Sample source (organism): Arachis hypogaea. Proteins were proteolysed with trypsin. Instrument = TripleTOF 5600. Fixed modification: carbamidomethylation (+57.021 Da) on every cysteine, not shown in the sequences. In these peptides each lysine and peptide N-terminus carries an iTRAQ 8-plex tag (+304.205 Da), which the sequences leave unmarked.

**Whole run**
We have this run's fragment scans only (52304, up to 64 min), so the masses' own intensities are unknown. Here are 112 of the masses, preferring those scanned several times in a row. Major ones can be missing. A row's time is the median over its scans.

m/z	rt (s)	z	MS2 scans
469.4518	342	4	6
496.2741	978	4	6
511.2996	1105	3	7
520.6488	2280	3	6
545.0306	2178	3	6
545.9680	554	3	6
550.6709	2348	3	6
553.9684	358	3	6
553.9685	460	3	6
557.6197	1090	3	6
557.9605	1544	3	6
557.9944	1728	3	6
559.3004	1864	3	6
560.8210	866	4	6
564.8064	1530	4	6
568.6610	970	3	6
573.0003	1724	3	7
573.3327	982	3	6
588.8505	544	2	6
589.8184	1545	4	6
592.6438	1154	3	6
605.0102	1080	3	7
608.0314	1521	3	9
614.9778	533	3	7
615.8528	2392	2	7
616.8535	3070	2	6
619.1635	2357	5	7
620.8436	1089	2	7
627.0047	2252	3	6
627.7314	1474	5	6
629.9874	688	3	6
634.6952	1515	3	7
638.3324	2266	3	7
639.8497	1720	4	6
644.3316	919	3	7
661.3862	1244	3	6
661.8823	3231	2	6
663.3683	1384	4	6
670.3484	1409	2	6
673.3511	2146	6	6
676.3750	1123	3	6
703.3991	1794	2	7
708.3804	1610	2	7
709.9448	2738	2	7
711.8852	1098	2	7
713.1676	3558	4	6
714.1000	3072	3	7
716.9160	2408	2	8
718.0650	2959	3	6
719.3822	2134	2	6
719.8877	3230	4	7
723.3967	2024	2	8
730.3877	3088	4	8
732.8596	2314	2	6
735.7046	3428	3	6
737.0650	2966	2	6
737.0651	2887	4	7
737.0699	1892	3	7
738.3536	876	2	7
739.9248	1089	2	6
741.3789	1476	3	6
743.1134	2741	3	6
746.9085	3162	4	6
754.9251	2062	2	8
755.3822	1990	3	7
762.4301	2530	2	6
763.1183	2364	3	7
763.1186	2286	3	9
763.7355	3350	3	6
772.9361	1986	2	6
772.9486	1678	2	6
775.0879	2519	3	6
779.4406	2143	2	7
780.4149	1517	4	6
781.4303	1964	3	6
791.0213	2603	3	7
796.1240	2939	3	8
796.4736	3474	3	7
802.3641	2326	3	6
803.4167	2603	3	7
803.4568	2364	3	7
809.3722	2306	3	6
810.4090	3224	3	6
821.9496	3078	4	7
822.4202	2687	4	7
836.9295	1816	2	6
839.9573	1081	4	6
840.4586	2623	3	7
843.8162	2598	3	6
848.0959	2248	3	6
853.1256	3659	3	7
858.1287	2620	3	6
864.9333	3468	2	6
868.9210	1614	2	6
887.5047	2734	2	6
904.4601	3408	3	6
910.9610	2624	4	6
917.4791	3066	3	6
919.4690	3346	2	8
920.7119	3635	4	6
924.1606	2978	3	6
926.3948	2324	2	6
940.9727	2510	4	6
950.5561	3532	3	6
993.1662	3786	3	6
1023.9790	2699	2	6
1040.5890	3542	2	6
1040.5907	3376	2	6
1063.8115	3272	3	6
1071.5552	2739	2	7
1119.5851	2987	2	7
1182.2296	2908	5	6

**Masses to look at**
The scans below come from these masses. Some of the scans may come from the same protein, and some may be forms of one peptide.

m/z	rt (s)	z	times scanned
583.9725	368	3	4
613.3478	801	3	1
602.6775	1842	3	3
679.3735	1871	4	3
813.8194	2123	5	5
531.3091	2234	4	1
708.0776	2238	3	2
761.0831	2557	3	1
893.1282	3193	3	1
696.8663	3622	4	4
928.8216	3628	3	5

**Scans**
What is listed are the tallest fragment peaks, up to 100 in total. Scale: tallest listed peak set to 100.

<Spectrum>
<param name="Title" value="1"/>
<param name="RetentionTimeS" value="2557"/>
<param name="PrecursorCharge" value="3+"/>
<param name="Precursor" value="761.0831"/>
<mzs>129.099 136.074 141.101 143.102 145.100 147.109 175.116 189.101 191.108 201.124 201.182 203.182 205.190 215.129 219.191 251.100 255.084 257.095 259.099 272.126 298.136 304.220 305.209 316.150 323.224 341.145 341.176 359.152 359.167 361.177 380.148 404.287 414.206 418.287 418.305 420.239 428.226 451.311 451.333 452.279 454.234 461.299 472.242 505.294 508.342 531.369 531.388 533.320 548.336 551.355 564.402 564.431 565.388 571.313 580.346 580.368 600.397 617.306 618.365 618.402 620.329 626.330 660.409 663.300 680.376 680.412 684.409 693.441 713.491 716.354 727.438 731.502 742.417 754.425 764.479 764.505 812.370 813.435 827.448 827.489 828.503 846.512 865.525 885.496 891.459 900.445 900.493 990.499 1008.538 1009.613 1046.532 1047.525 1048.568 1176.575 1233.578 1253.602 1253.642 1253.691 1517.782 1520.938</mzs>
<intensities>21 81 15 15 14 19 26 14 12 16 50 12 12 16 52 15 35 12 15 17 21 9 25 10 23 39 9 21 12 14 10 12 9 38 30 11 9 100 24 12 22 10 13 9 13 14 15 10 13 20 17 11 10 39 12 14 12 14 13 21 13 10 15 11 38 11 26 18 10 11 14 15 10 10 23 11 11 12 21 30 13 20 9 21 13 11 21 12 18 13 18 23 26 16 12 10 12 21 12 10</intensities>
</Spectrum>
Candidates, best first:
  ILSLN[Deamidated]YEDYTAEIK (prob. 99%)
Ions assigned:
ion	m/z
immonium Y	136.074
int. SLN[Deamidated]-H2O	298.136
intact tag	305.209
int. SLN[Deamidated]	316.150
b1	418.287
y1	451.311
b2	531.388
y2	564.402
b3-H2O	600.397
b3	618.402
y3	693.441
b4-H2O	713.491
b4	731.502
y4	764.479
b5-H2O	828.503
b5	846.512
y5	865.525
b8	1253.642
b10	1517.782

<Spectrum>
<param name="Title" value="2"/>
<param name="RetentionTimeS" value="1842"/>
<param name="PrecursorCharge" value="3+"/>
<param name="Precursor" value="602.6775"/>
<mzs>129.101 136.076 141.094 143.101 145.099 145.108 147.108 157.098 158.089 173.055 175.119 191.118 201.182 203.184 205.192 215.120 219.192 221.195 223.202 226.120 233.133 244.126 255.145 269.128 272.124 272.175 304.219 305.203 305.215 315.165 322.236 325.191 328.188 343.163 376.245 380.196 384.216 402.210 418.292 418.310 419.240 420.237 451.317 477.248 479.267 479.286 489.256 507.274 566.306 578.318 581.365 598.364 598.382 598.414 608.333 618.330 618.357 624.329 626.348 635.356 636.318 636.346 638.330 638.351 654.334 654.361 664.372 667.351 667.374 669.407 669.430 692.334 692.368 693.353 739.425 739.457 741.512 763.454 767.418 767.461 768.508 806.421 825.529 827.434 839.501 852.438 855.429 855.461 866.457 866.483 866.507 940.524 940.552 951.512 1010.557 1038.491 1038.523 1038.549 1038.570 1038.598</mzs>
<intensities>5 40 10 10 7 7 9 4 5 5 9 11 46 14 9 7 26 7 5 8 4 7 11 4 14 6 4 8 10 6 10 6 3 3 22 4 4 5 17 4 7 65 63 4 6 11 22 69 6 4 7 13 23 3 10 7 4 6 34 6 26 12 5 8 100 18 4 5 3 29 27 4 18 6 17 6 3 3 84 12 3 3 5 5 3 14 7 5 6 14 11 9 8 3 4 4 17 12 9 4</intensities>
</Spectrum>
Candidates, best first:
  DSFLVN[Deamidated]GVAFK (prob. 90%)
Ions assigned:
ion	m/z
int. GV-CO	129.101
int. GV	157.098
int. N[Deamidated]G	173.055
int. VN[Deamidated]G	272.124
int. LVN[Deamidated]	328.188
int. N[Deamidated]GVA	343.163
b1	420.237
y1	451.317
a2	479.286
b2-H2O	489.256
b2	507.274
y2-NH3	581.365
y2	598.382
a3	626.348
b3-H2O	636.318
b3	654.334
y3	669.430
a4	739.425
b4	767.418
y5	825.529
b5	866.483
y6	940.552
b7	1038.549

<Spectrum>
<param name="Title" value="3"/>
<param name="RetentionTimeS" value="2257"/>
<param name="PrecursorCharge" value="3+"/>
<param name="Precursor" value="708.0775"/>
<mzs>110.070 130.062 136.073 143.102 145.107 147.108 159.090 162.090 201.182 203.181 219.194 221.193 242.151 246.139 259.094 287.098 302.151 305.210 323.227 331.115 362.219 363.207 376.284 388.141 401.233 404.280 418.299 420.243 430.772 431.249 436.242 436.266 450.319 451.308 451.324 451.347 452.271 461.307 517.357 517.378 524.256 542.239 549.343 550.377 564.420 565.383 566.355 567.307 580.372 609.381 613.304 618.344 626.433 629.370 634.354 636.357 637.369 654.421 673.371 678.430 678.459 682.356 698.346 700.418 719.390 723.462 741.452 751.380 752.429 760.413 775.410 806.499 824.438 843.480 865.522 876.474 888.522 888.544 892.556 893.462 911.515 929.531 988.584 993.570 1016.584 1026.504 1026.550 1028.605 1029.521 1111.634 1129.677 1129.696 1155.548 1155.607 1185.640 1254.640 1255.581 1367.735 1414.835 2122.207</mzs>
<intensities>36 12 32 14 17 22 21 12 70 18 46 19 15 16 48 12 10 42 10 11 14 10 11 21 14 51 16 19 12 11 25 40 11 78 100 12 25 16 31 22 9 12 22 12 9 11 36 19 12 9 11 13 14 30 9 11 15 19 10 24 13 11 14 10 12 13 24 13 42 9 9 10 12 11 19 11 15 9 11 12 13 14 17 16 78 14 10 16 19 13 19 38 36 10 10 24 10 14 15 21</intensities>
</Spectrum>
Candidates, best first:
  VLHSFQLQLWDK (prob. 99%)
Ions assigned:
ion	m/z
immonium H	110.070
immonium W	159.090
a1	376.284
b1	404.280
y1	451.324
b2	517.357
y2	566.355
a3	626.433
b8++	629.370
b3	654.421
b4	741.452
y3	752.429
y4	865.522
b5	888.522
a6	988.584
y5	993.570
b6	1016.584
b7	1129.677

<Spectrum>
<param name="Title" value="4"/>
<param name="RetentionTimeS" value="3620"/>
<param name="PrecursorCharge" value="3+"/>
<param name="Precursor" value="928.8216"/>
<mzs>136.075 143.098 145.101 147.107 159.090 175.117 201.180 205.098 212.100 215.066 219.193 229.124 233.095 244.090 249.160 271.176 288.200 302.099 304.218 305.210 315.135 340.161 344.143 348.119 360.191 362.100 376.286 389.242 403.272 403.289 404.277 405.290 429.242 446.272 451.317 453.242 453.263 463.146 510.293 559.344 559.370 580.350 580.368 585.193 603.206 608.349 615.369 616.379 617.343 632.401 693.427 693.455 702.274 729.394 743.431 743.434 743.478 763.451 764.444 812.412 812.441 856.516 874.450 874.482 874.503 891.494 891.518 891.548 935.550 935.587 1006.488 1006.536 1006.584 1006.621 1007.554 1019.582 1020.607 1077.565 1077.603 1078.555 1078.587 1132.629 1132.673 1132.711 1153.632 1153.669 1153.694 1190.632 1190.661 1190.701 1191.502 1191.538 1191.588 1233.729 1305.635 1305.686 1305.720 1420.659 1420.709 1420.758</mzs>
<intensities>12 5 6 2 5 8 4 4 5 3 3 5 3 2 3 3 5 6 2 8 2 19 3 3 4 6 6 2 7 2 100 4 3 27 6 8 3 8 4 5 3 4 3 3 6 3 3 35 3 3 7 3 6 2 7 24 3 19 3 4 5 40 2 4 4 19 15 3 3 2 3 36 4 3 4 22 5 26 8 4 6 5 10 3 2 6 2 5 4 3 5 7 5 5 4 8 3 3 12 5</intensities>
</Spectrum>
Candidates, best first:
  VPNQLYLTMDDLADQFGIGTLR (prob. 99%)
Ions assigned:
ion	m/z
immonium Y	136.075
y1	175.117
int. FG	205.098
int. TM	233.095
y2-NH3	271.176
y2	288.200
intact tag	305.210
int. PNQ	340.161
int. DDL	344.143
int. TMD	348.119
int. MDD	362.100
a1	376.286
b1	404.277
y4-NH3	429.242
y4	446.272
int. PNQL	453.242
int. TMDD	463.146
b3	615.369
y6	616.379
int. PNQLYL	729.394
b4	743.434
y7	763.451
b5	856.516
y16-H2O++	874.450
y8-NH3	874.482
y8	891.494
y9	1006.536
b6	1019.582
y10	1077.565
b7	1132.673
y11	1190.661
b8	1233.729
y12	1305.686
y13	1420.709

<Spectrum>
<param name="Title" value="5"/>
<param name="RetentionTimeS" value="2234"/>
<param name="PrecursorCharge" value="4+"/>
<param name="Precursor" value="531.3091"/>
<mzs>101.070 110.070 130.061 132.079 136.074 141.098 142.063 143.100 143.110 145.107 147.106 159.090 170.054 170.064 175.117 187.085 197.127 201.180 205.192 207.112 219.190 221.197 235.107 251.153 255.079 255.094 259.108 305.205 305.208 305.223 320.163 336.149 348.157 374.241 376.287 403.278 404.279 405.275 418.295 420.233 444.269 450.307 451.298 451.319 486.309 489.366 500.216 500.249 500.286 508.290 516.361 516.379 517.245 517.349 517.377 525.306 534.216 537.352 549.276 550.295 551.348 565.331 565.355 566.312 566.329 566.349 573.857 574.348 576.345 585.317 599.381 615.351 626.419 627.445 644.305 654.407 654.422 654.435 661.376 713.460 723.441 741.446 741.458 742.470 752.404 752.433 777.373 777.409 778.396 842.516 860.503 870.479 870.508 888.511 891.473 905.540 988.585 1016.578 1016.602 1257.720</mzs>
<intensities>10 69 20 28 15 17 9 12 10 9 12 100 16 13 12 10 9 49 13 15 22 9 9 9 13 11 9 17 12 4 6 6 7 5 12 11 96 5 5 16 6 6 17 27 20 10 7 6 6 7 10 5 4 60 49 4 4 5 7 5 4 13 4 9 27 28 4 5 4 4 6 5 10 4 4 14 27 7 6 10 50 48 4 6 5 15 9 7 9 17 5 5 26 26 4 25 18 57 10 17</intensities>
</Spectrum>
Same neutral mass as scan 3, in a different charge state and at about the same time. Recurring here: that scan's b1, b3, b4, b5, b6, y1, y2 and y3.
Candidates, best first:
  VLHSFQLQLWDK (prob. 99%)
Ions assigned:
ion	m/z
immonium Q	101.070
immonium H	110.070
immonium W	159.090
a1	376.287
b1	404.279
y1	451.319
a2	489.366
b6-NH3++	500.286
b7++	565.331
y2	566.349
a3	626.419
b3	654.422
a4	713.460
b4-H2O	723.441
b4	741.458
y3	752.433
b5-H2O	870.508
b5	888.511
a6	988.585
b6	1016.578
b8	1257.720

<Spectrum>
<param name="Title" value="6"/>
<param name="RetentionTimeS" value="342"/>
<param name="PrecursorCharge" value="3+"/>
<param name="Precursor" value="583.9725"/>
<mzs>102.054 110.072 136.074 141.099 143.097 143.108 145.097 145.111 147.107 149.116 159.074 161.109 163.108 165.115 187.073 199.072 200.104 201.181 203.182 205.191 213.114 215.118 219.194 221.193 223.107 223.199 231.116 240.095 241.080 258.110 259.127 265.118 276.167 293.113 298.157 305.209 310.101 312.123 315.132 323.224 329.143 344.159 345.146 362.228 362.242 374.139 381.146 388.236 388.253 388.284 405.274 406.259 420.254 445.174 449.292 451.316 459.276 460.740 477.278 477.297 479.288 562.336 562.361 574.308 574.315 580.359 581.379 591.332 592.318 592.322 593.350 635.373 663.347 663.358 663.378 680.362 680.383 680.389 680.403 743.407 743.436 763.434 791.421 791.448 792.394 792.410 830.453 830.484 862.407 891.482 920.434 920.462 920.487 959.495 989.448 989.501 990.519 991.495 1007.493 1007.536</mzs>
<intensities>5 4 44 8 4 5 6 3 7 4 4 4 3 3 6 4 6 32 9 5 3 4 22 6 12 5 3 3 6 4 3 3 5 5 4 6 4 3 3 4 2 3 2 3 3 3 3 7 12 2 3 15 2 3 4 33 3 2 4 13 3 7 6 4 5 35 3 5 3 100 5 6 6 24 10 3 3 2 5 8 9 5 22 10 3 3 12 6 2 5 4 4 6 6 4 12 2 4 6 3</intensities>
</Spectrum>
Candidates, best first:
  TADAQESYEK (prob. 99%)
Ions assigned:
ion	m/z
immonium E	102.054
immonium Y	136.074
int. AD	187.073
int. AQ	200.104
int. QE-H2O	240.095
int. QE	258.110
int. YE-CO	265.118
int. YE	293.113
int. AQE	329.143
b1	406.259
y1	451.316
b2	477.297
b3-H2O	574.315
y2	580.359
b3	592.322
b4	663.358
b5	791.421
y4	830.453
b6	920.462
y5	959.495
b7	1007.493

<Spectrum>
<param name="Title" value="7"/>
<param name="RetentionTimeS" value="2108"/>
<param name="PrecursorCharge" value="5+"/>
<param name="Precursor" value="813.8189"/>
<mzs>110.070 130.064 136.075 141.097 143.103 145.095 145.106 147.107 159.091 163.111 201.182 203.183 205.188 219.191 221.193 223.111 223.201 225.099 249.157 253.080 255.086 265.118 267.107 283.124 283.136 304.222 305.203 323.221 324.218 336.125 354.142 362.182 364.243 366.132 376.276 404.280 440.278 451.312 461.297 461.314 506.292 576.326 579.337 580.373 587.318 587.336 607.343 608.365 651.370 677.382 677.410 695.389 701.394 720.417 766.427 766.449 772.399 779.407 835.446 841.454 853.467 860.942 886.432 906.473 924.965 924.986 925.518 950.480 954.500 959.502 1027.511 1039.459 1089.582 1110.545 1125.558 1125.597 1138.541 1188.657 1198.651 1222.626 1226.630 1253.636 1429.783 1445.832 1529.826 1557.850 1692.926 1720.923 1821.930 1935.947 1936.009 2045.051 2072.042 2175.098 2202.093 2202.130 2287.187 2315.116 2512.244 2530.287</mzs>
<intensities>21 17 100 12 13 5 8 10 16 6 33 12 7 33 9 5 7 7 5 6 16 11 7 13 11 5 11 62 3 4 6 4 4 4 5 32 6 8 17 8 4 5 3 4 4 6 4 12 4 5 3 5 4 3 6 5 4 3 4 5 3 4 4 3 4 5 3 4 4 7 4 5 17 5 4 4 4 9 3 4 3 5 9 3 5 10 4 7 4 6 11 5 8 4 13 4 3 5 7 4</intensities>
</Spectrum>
Candidates, best first:
  VGFSASSGNQYQSHSVLSWSFYSGLYYIGHK (prob. 75%)
Ions assigned:
ion	m/z
immonium H	110.070
immonium Y	136.075
immonium W	159.091
a1	376.276
b1	404.280
y1	451.312
b2	461.297
a3	580.373
b3	608.365
b4-H2O	677.382
b4	695.389
b5	766.449
b6-H2O	835.446
b6	853.467
y12-H2O++	860.942
y13-NH3++	954.500
b17++	1027.511
y12-H2O	1720.923

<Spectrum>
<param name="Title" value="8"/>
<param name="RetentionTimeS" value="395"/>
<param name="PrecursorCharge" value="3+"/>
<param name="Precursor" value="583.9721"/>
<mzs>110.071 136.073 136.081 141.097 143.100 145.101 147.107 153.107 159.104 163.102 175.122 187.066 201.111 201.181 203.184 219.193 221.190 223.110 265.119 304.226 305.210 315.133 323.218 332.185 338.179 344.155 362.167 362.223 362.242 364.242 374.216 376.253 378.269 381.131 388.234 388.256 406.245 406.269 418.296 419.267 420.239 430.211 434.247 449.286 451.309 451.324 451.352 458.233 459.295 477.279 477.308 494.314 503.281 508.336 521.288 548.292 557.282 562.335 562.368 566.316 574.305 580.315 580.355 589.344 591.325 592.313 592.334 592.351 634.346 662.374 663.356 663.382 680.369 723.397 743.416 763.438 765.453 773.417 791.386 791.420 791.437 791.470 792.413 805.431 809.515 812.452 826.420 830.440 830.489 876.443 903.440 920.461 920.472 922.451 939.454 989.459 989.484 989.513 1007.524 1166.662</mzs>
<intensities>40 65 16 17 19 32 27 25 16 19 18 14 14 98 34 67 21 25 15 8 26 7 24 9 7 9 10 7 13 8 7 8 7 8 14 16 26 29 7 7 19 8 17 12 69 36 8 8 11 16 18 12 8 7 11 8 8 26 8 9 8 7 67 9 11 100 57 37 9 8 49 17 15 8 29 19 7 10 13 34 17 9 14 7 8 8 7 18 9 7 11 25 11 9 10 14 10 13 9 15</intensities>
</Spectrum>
The same precursor as scan 6. The peaks in common include that scan's b3, b4, b5, b6, y1, y2 and y4.
Candidates, best first:
  TADAQESYEK (prob. 98%)
Ions assigned:
ion	m/z
immonium Y	136.073
intact tag	305.210
a1	378.269
y1	451.324
b2-H2O	459.295
b3-H2O	574.305
y2	580.355
b3	592.334
b4	663.356
y3	743.416
b5-H2O	773.417
b5	791.420
y4-H2O	812.452
y4	830.440
b6-NH3	903.440
b6	920.461
b7-H2O	989.484

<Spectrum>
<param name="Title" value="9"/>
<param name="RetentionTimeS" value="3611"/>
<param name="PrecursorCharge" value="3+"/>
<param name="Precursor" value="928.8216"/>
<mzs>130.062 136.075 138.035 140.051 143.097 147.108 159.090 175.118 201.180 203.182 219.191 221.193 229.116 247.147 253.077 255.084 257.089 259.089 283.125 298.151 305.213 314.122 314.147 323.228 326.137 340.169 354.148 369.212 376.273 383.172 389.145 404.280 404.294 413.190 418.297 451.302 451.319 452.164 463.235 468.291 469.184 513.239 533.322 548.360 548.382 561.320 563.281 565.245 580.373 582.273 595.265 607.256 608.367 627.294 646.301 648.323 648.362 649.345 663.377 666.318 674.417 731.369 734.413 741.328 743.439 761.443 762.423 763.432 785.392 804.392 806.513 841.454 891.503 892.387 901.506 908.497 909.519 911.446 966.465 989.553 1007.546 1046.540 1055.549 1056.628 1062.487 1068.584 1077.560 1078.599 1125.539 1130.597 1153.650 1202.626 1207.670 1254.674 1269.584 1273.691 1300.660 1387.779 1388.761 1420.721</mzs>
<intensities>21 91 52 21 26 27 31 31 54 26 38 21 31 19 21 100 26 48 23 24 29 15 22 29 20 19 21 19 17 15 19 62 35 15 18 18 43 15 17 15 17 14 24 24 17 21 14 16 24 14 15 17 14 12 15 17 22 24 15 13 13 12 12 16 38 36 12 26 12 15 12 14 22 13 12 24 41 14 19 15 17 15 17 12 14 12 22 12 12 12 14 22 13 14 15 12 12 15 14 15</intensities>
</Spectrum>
The same precursor as scan 4 and at about the same time. The peaks in common include scan 4's b1, b4, y1, y8, y10 and y13.
Candidates, best first:
  VPNQLYLTMDDLADQFGIGTLR (prob. 90%)
Ions assigned:
ion	m/z
immonium Y	136.075
y1	175.118
intact tag	305.213
b1	404.280
b4	743.439
y7	763.432
y8	891.503
y10	1077.560
y13	1420.721

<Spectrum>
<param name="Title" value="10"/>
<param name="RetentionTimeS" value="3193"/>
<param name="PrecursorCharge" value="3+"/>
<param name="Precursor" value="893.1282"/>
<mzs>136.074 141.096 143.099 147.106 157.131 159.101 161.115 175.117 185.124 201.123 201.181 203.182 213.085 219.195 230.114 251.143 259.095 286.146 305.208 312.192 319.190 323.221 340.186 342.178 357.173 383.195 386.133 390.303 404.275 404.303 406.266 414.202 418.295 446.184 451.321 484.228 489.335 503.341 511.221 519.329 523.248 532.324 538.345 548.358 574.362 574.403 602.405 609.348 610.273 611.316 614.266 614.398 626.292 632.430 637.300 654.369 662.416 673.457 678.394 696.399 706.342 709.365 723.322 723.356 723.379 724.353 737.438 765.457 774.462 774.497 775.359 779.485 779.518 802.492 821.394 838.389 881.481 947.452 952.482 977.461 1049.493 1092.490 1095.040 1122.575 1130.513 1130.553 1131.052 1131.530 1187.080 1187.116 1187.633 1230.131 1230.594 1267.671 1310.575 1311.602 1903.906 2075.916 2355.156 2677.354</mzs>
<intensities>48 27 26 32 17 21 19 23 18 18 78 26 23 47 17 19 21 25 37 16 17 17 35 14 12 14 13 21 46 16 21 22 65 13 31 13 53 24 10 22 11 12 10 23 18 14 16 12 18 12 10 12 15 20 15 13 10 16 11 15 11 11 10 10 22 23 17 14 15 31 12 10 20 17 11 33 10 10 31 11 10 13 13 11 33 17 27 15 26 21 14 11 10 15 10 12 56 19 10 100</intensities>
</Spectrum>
Candidates, best first:
  LAIGDLATQYFADRDIFCAGR (prob. 90%)
Ions assigned:
ion	m/z
immonium Y	136.074
y1	175.117
y3-NH3	286.146
int. AIGD	357.173
a1	390.303
b1	418.295
y4-NH3	446.184
b2	489.335
y5	610.273
y6-NH3	706.342
y6	723.356
b5	774.462
y7	838.389
y8-NH3	977.461
y9-NH3	1092.490
y19++	1095.040
y20++	1130.553
y20++ isotope	1131.052
y11-NH3	1310.575
y16	1903.906
precursor	2677.354

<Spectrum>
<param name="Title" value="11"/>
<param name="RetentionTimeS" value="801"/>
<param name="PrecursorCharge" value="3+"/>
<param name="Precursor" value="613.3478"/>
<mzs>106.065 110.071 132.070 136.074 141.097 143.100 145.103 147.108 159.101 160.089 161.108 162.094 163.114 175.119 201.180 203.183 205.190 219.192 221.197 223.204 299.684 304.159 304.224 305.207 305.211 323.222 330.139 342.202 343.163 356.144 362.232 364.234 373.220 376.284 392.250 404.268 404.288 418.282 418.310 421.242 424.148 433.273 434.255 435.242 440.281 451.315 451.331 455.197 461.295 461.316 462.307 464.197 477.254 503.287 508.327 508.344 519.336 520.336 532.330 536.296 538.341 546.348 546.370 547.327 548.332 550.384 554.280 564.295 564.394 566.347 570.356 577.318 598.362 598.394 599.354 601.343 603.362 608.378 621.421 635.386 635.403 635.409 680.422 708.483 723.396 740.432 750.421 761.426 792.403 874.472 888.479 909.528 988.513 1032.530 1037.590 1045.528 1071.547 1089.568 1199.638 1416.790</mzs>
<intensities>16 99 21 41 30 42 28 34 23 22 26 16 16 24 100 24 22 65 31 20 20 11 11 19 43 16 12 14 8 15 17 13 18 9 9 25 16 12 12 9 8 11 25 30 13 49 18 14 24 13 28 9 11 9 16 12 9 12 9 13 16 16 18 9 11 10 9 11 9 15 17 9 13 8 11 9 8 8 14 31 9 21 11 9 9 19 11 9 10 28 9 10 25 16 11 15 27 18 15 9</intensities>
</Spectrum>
Candidates, best first:
  VGHFENTIPSK selected as M+1 (prob. 98%)
Ions assigned:
ion	m/z
immonium H	110.071
b3++	299.684
intact tag	305.211
b4++	373.220
a1	376.284
b1	404.288
y1	451.315
b2	461.295
y2-H2O	520.336
y2	538.341
a3	570.356
b3	598.362
y3	635.403
b5	874.472
b6	988.513
b7-H2O	1071.547
b7	1089.568

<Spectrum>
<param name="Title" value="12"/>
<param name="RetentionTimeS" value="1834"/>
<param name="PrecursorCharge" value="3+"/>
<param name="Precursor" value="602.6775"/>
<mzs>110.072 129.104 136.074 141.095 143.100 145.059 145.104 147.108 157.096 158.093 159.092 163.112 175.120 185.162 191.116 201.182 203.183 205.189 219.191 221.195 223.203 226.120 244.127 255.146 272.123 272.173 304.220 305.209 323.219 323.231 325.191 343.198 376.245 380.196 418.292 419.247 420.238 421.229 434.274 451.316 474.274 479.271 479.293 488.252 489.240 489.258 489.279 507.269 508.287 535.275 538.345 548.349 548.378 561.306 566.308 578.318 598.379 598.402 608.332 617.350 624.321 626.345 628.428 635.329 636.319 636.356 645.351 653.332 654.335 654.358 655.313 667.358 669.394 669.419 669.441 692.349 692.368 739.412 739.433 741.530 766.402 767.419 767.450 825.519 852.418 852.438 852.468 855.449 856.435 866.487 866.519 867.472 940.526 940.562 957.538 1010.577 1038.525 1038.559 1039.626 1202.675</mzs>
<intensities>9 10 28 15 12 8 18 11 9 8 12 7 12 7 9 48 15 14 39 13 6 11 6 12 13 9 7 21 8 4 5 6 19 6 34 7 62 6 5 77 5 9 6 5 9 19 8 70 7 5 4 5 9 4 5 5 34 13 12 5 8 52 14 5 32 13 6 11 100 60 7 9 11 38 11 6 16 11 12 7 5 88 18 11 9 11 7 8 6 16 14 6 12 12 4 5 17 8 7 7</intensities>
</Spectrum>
The same precursor as scan 2 and at about the same time. Recurring here: that scan's b2, b3, b4, b5, y1, y2, y3 and y5.
Candidates, best first:
  DSFLVN[Deamidated]GVAFK (prob. 98%)
Ions assigned:
ion	m/z
int. GV	157.096
int. VN[Deamidated]G	272.123
intact tag	305.209
b1	420.238
y1	451.316
a2	479.271
b2-H2O	489.258
b2	507.269
y2	598.379
a3	626.345
b3-H2O	636.319
b3	654.335
y3	669.419
b4	767.419
y5	825.519
b5	866.487
y6	940.526
b7	1038.525

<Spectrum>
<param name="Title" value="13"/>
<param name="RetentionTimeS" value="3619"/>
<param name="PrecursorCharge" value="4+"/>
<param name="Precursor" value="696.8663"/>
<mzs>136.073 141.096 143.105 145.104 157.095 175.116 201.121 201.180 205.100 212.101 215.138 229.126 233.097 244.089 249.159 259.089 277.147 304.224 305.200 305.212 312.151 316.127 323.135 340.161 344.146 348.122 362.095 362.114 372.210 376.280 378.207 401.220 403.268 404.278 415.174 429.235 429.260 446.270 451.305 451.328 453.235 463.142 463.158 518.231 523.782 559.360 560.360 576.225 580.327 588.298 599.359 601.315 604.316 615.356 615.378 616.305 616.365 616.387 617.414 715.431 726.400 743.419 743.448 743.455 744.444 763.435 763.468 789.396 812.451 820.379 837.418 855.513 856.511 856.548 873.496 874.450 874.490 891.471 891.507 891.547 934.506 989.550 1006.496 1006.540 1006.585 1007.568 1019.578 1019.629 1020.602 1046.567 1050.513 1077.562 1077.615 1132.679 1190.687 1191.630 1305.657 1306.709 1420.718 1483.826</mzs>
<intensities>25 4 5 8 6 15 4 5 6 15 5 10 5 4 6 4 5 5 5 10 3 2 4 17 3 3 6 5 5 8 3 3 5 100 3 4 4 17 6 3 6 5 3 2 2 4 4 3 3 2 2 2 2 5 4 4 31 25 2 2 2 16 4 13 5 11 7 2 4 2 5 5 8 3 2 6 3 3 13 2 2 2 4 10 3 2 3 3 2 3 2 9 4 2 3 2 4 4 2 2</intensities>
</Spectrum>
The same neutral mass as scan 4, at another charge and at about the same time. Shared peaks include scan 4's y4, y6, y7, y8, y9, y10, y12 and y13.
Candidates, best first:
  VPNQLYLTMDDLADQFGIGTLR (prob. 99%)
Ions assigned:
ion	m/z
immonium Y	136.073
y1	175.116
int. TM-CO	205.100
int. PN	212.101
int. LT	215.138
int. TM	233.097
intact tag	305.212
int. PNQ	340.161
int. DDL	344.146
int. TMD	348.122
a1	376.280
b1	404.278
y4	446.270
y5	559.360
y6-NH3	599.359
b3	615.378
int. PNQLY	616.305
y6	616.387
b4-NH3	726.400
b4	743.448
y7	763.435
b5	856.511
y8-H2O	873.496
y16-H2O++	874.450
y8-NH3	874.490
y8	891.507
y9	1006.540
b6	1019.578
y10	1077.562
b7	1132.679
y12	1305.657
y13	1420.718

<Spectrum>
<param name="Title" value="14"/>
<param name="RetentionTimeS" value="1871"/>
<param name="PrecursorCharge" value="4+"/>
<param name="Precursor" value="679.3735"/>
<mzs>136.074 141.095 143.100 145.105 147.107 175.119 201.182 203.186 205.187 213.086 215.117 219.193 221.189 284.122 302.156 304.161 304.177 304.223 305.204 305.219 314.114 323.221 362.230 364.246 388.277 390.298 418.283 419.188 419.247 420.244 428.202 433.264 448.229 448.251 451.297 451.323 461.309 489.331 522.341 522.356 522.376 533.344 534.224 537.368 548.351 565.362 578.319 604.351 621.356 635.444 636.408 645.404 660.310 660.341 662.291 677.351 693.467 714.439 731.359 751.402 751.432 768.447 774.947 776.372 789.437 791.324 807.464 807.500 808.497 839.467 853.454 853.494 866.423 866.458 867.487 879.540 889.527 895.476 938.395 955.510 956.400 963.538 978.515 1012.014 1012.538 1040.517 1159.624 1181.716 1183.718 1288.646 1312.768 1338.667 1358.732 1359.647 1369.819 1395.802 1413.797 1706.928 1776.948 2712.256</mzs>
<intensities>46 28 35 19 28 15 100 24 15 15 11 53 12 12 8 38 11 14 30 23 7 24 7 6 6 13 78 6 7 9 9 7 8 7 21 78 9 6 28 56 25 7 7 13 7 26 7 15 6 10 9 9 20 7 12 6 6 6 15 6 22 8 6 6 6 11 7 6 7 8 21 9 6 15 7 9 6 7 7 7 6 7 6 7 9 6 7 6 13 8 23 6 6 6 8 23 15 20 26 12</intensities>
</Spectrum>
Candidates, best first:
  LFADKETYEAMDGLAK (prob. 99%)
Ions assigned:
ion	m/z
immonium Y	136.074
a1	390.298
y1	451.323
y2	522.356
a2	537.368
b2	565.362
y3	635.444
b3	636.408
b4	751.432
y5	807.500
b9++	853.454
b12++	1012.014
b13++	1040.517
b5	1183.718
b6	1312.768
b7-H2O	1395.802
b7	1413.797
b10	1776.948

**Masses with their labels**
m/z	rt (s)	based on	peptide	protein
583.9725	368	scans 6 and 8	TADAQESYEK	Ras GTPase-activating protein-binding protein (A0A445AZ83)
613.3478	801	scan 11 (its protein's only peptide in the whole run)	VGHFENTIPSK selected as M+1	phosphoserine phosphatase (A0A444X7N1) (rests on one peptide)
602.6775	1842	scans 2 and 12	DSFLVN[Deamidated]GVAFK	T-complex protein 1 subunit eta (A0A444YEC9)
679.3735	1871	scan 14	LFADKETYEAMDGLAK	Sulfite reductase [ferredoxin], chloroplastic (A0A445A5G2)
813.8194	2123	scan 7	VGFSASSGNQYQSHSVLSWSFYSGLYYIGHK (uncertain)	Alpha-methyl-mannoside-specific lectin (A0A444XTG3), if the peptide is right
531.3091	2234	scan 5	VLHSFQLQLWDK	Alpha-methyl-mannoside-specific lectin (A0A444XTG3)
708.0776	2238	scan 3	VLHSFQLQLWDK	Alpha-methyl-mannoside-specific lectin (A0A444XTG3)
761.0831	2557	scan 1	ILSLN[Deamidated]YEDYTAEIK	Ras GTPase-activating protein-binding protein (A0A445AZ83)
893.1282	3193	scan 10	LAIGDLATQYFADRDIFCAGR	T-complex protein 1 subunit eta (A0A444YEC9)
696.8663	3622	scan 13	VPNQLYLTMDDLADQFGIGTLR	Sulfite reductase [ferredoxin], chloroplastic (A0A445A5G2)
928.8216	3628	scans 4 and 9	VPNQLYLTMDDLADQFGIGTLR	Sulfite reductase [ferredoxin], chloroplastic (A0A445A5G2)

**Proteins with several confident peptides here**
- Scans 1, 6 and 8: 2 peptides of Ras GTPase-activating protein-binding protein (Ahy_B01g056636, A0A445AZ83). These scans cover residues 68-91 of its 465 residues.
- Scans 2, 10 and 12: 2 peptides of T-complex protein 1 subunit eta (Ahy_B07g088363, A0A444YEC9). These scans cover residues 232-242 and 318-338 of its 585 residues.
- Scans 4, 9, 13 and 14: 2 peptides of Sulfite reductase [ferredoxin], chloroplastic (Ahy_B03g067018, A0A445A5G2). These scans cover residues 137-158 and 646-661 of its 688 residues.